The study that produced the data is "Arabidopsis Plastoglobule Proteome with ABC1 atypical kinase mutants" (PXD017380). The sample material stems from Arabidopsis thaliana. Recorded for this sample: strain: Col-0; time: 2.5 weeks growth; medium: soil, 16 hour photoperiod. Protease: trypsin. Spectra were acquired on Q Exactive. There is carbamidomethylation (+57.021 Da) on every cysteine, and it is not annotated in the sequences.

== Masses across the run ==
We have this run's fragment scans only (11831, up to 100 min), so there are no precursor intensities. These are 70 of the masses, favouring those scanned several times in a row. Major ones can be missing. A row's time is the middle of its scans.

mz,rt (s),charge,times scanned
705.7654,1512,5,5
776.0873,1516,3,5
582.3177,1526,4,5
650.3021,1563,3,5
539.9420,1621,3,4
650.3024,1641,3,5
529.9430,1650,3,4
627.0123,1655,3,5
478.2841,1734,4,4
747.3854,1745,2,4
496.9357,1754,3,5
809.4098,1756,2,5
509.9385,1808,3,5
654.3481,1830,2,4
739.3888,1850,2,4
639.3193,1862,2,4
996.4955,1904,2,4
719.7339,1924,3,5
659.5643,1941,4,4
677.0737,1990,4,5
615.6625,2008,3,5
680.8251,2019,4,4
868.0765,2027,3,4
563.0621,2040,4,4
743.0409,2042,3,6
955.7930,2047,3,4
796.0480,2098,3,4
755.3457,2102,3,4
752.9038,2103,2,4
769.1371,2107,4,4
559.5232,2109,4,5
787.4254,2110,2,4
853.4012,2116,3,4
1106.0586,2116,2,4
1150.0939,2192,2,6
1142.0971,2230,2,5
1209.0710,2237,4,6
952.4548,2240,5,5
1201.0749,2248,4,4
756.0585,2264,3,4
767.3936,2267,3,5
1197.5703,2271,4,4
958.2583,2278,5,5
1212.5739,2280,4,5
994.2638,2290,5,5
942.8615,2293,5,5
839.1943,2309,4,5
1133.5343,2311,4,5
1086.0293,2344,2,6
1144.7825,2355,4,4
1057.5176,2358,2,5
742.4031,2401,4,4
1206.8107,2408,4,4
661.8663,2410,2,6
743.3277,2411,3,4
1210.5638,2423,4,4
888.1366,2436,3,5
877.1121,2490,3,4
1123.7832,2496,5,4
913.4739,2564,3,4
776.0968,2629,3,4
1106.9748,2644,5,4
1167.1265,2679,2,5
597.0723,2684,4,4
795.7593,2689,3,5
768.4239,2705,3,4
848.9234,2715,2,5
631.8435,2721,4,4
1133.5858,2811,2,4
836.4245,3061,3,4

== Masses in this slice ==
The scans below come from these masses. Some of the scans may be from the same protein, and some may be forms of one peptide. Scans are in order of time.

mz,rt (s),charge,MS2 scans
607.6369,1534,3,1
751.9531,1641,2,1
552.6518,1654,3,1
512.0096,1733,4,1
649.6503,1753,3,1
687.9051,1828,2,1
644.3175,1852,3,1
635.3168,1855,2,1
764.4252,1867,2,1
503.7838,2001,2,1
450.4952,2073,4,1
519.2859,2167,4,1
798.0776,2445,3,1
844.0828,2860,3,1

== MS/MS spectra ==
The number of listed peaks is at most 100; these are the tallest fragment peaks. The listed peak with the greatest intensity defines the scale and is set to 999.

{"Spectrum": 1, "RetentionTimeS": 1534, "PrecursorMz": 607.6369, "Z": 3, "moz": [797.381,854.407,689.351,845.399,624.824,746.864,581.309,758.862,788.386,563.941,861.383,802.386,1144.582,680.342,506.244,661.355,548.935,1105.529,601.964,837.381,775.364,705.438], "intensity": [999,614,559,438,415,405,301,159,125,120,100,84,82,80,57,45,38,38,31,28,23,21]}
Likeliest peptide: INTDESPNTANRYGIR - probable, 90%
Source protein: Thioredoxin M4, chloroplastic (At3g15360, Q9SEU6)
Fragment assignments: y10++ 581.309, prec-NH3+++ 601.964, y11++ 624.824, y12-H2O++ 680.342, y12++ 689.351, y13++ 746.864, y14-H2O++ 788.386, y14++ 797.381, y15-H2O++ 845.399, y15++ 854.407, y10-NH3+ 1144.582

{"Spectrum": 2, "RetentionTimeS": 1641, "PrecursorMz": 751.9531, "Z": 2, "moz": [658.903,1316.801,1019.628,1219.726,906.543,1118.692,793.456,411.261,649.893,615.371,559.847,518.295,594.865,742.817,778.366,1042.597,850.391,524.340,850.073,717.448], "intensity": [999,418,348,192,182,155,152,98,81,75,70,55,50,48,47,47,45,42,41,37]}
Likeliest peptide: SVPTVIIFKGGEKK - confident, 99%
Source protein: Thioredoxin M4, chloroplastic (At3g15360, Q9SEU6)
Fragment assignments: int(PTVI) 411.261, y5+ 518.295, y10++ 559.847, y12-H2O++ 649.893, y12++ 658.903, y7+ 793.456, y8+ 906.543, y9+ 1019.628, y10+ 1118.692, y11+ 1219.726, y12+ 1316.801

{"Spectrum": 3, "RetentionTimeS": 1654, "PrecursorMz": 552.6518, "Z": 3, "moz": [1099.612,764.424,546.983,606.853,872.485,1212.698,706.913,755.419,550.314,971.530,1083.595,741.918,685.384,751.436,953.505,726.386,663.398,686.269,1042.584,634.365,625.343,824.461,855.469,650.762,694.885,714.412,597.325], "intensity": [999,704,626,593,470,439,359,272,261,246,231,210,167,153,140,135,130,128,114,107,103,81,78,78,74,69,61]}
Likeliest peptide: KDSIIGAVPRETLEK - confident, 99%
Source protein: Thioredoxin M4, chloroplastic (At3g15360, Q9SEU6)
Fragment assignments: prec-NH3+++ 546.983, y10++ 550.314, b6-NH3+ 597.325, y11++ 606.853, b12-H2O++ 625.343, y12++ 663.398, b7+ 685.384, y13++ 706.913, b14++ 755.419, y14++ 764.424, y7-NH3+ 855.469, y7+ 872.485, y9+ 1042.584, y10+ 1099.612, y11+ 1212.698

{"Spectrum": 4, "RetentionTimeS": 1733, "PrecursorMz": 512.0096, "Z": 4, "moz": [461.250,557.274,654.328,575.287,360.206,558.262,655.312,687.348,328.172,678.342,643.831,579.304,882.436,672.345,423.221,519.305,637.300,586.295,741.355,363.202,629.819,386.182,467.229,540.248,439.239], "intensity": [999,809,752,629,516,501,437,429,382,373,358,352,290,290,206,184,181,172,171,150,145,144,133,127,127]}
Likeliest peptide: FKFYKINTDESPNTANR - probable, 90%
Source protein: Thioredoxin M4, chloroplastic (At3g15360, Q9SEU6)
Fragment assignments: y3+ 360.206, int(KFY) 439.239, y4+ 461.250, y5-H2O+ 557.274, y5-NH3+ 558.262, y5+ 575.287, b9++ 579.304, b4+ 586.295, b10++ 643.831, y6-H2O+ 654.328, y6-NH3+ 655.312, y6+ 672.345, b11-H2O++ 678.342, b11++ 687.348, y7-H2O+ 741.355

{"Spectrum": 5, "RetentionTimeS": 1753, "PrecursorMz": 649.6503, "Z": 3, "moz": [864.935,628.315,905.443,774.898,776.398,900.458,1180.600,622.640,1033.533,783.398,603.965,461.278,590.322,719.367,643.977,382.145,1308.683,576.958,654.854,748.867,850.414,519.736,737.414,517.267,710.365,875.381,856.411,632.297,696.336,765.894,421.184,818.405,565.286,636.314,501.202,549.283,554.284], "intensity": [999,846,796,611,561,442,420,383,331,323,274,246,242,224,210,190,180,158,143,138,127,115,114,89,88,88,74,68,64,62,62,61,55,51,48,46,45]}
Likeliest peptide: M(+15.99)AYQEKFKEWESAGVK - confident, 99%
Source protein: F9L1.8 protein (FNRL, Q9XI55)
Fragment assignments: b3+ 382.145, y5+ 461.278, y9++ 517.267, y14+++ 576.958, y6+ 590.322, prec-CH4SO+++ 628.315, prec-NH3+++ 643.977, y11++ 654.854, y12-H2O++ 710.365, y12++ 719.367, y13-NH3++ 774.898, y7+ 776.398, y13++ 783.398, b7-CH4SO+ 850.414, y14-NH3++ 856.411, y14++ 864.935, y15++ 900.458, y8+ 905.443, y9+ 1033.533, y10+ 1180.600, y11+ 1308.683

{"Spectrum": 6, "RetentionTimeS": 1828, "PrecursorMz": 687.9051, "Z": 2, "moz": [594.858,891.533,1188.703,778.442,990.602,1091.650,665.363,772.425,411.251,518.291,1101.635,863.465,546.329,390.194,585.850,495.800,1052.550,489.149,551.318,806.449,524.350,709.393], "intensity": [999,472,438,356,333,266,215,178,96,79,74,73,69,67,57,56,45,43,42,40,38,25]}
Against scan 2, this peptide measures about 128.10 Da lighter. Shifted by that mass, divided by the ion's charge: that scan's y7+ to 665.363 (y6+ here), y8+ to 778.442 (y7+ here), y9+ to 891.533 (y8+ here), y10+ to 990.602 (y9+ here), y10++ to 495.800 (y9++ here).
Likeliest peptide: SVPTVIIFKGGEK - confident, 99%
Source protein: Thioredoxin M4, chloroplastic (At3g15360, Q9SEU6)
Fragment assignments: y9++ 495.800, y5+ 518.291, int(PTVII) 524.350, y10++ 546.329, y11-H2O++ 585.850, y11++ 594.858, y6+ 665.363, y7+ 778.442, y8+ 891.533, y9+ 990.602, y10+ 1091.650, y11+ 1188.703

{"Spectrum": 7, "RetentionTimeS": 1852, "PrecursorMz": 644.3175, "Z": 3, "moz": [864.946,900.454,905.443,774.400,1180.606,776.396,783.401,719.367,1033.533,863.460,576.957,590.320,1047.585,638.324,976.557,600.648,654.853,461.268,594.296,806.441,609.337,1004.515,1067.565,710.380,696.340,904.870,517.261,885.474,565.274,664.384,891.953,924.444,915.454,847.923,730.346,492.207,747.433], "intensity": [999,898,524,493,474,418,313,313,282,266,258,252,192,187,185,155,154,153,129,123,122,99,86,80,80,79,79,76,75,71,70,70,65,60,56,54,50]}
Relative to scan 5, the neutral mass is about 16.00 Da lighter. Shared peaks include scan 5's y9++, y10+, y11++, y12++, y13++, y14++, y14+++ and y15++.
Likeliest peptide: MAYQEKFKEWESAGVK - confident, 99%
Source protein: F9L1.8 protein (FNRL, Q9XI55)
Fragment assignments: y5+ 461.268, int(AYQE) 492.207, y9++ 517.261, y14+++ 576.957, y6+ 590.320, prec-H2O+++ 638.324, y11++ 654.853, y12-H2O++ 710.380, y12++ 719.367, y13-H2O++ 774.400, y7+ 776.396, y13++ 783.401, y14++ 864.946, y15-NH3++ 891.953, y15++ 900.454, y8+ 905.443, y9+ 1033.533, y10+ 1180.606

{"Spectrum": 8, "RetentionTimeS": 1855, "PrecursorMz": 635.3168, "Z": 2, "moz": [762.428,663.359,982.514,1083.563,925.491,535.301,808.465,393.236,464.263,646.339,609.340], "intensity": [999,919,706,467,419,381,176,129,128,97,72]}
Likeliest peptide: GETGYVQAAFAR - confident, 99%
Source protein: F9L1.8 protein (FNRL, Q9XI55)
Fragment assignments: y4+ 464.263, y5+ 535.301, y6-NH3+ 646.339, y6+ 663.359, y7+ 762.428, y8+ 925.491, y9+ 982.514, y10+ 1083.563

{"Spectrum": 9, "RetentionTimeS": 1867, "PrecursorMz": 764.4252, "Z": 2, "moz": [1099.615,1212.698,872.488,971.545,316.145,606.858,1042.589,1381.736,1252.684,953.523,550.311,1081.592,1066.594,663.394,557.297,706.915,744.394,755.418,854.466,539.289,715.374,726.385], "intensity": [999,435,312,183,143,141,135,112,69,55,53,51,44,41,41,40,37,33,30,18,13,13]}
Relative to scan 3, this peptide measures about 128.10 Da lighter. Shared peaks include scan 3's y7+, y9+, y10+, y10++, y11+, y11++, y12++ and y13++. Moved by the same mass: that scan's b7+ to 557.297 (b6+ here).
Likeliest peptide: DSIIGAVPRETLEK - confident, 99%
Source protein: Thioredoxin M4, chloroplastic (At3g15360, Q9SEU6)
Fragment assignments: b3+ 316.145, b6-H2O+ 539.289, y10++ 550.311, b6+ 557.297, y11++ 606.858, y12++ 663.394, y13++ 706.915, int(PRETLE) 726.385, prec-H2O++ 755.418, y7-H2O+ 854.466, y7+ 872.488, y8+ 971.545, y9+ 1042.589, y10-H2O+ 1081.592, y10+ 1099.615, y11+ 1212.698, b12+ 1252.684, b13+ 1381.736

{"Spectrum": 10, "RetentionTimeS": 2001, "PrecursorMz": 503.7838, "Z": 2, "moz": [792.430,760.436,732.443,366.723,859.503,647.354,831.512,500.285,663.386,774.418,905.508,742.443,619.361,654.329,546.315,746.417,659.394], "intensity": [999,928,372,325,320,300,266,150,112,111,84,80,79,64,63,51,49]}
Likeliest peptide: TIERFLVE - confident, 99%
Source protein: Thioredoxin M4, chloroplastic (At3g15360, Q9SEU6)
Fragment assignments: b4+ 500.285, a5+ 619.361, b5+ 647.354, y5+ 663.386, a6+ 732.443, b6+ 760.436, y6-H2O+ 774.418, y6+ 792.430, a7+ 831.512, b7+ 859.503, y7+ 905.508

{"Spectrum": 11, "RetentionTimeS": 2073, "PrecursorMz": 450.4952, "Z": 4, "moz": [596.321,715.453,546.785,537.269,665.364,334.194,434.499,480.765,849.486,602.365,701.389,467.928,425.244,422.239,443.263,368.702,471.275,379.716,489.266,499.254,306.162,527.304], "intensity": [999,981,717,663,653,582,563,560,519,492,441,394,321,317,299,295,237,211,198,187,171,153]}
Likeliest peptide: M(+15.99)IHPIVDQLAKDFAGK - confident, 99%
Source protein: Thioredoxin M4, chloroplastic (At3g15360, Q9SEU6)
Fragment assignments: y7++ 368.702, y4+ 422.239, y8++ 425.244, y13+++ 467.928, y9-NH3++ 480.765, y5+ 537.269, y10++ 546.785, y11++ 596.321, y6+ 665.364, y13++ 701.389, y8+ 849.486

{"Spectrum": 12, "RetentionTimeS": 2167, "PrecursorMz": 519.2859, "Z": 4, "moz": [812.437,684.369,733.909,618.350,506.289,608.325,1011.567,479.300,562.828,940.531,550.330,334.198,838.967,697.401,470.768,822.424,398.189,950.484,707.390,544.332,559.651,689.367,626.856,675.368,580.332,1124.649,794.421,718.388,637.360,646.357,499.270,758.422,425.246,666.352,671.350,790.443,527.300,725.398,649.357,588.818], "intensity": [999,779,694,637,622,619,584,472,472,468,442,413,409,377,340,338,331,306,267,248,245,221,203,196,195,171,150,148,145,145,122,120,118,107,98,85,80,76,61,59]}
Relative to scan 11, this peptide measures about 275.16 Da heavier. Shifted by that mass, divided by the ion's charge: that scan's y4+ to 697.401 (y6+ here), y5+ to 812.437 (y7+ here), y6+ to 940.531 (y8+ here), y7++ to 506.289 (y9++ here), y8+ to 1124.649 (y10+ here).
Likeliest peptide: M(+15.99)IHPIVDQLAKDFAGKFK - confident, 99%
Source protein: Thioredoxin M4, chloroplastic (At3g15360, Q9SEU6)
Fragment assignments: b3+ 398.189, y8++ 470.768, y4+ 479.300, y9++ 506.289, y14+++ 527.300, y5+ 550.330, y15+++ 559.651, y10++ 562.828, a5+ 580.332, b5+ 608.325, y11-NH3++ 618.350, y11++ 626.856, y12-H2O++ 675.368, y12++ 684.369, b12++ 689.367, y6+ 697.401, b6+ 707.390, y13-NH3++ 725.398, y13++ 733.909, b7-CH4SO+ 758.422, y14++ 790.443, y7-H2O+ 794.421, y7+ 812.437, b7+ 822.424, y15++ 838.967, y8+ 940.531, b8+ 950.484, y9+ 1011.567, y10+ 1124.649

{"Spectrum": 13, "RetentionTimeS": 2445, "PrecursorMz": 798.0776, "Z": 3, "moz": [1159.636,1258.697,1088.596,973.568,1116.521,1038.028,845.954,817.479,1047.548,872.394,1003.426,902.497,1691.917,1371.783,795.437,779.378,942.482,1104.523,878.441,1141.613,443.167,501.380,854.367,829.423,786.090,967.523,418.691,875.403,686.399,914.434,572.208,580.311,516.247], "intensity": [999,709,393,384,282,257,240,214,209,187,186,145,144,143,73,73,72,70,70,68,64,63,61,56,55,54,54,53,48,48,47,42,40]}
Likeliest peptide: QMAEEITSMLVADGVSNDKLLK - probable, 90%
Source protein: F9L1.8 protein (FNRL, Q9XI55)
Fragment assignments: b4-NH3+ 443.167, y4+ 501.380, b5-NH3+ 572.208, y11++ 580.311, y13++ 686.399, y15++ 795.437, y7+ 817.479, y16++ 845.954, b8-H2O+ 872.394, y17++ 902.497, y9+ 973.568, b9-H2O+ 1003.426, y10+ 1088.596, b10-H2O+ 1116.521, y11-H2O+ 1141.613, y11+ 1159.636, y12+ 1258.697, y13+ 1371.783

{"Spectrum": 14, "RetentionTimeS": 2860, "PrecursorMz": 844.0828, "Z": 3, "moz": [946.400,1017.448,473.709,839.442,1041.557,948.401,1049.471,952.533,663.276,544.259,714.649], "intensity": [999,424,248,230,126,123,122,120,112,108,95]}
Likeliest peptide: VLESDVPVLVEFWAPWCGPCR(+14.02) - possible, 40%
Source protein: Thioredoxin M4, chloroplastic (At3g15360, Q9SEU6), if the peptide is right
Fragment assignments: y7++ 473.709, b5+ 544.259, y5+ 663.276, b8+ 839.442, y7+ 946.400, b9+ 952.533, y8+ 1017.448

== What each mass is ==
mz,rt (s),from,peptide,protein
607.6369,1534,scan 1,INTDESPNTANRYGIR,At3g15360
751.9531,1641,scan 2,SVPTVIIFKGGEKK,At3g15360
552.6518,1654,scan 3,KDSIIGAVPRETLEK,At3g15360
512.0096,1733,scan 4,FKFYKINTDESPNTANR,At3g15360
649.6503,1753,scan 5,M(+15.99)AYQEKFKEWESAGVK,FNRL
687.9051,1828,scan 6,SVPTVIIFKGGEK,At3g15360
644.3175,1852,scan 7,MAYQEKFKEWESAGVK,FNRL
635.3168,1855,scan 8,GETGYVQAAFAR,FNRL
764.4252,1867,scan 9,DSIIGAVPRETLEK,At3g15360
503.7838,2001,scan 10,TIERFLVE,At3g15360
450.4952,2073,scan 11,M(+15.99)IHPIVDQLAKDFAGK,At3g15360
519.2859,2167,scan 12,M(+15.99)IHPIVDQLAKDFAGKFK,At3g15360
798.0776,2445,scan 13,QMAEEITSMLVADGVSNDKLLK,FNRL
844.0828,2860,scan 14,VLESDVPVLVEFWAPWCGPCR(+14.02) (only a guess),"At3g15360, if the peptide is right"

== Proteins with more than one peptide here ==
- Scans 1, 2, 3, 4, 6, 9, 10, 11 and 12: 9 peptides of Thioredoxin M4, chloroplastic (At3g15360, Q9SEU6). These scans cover residues 121-193 of its 193 residues. Scan 14 may belong here too.
- Scans 5, 7, 8 and 13: 3 peptides of F9L1.8 protein (FNRL, Q9XI55). These scans cover residues 213-228, 242-253 and 272-293 of its 295 residues.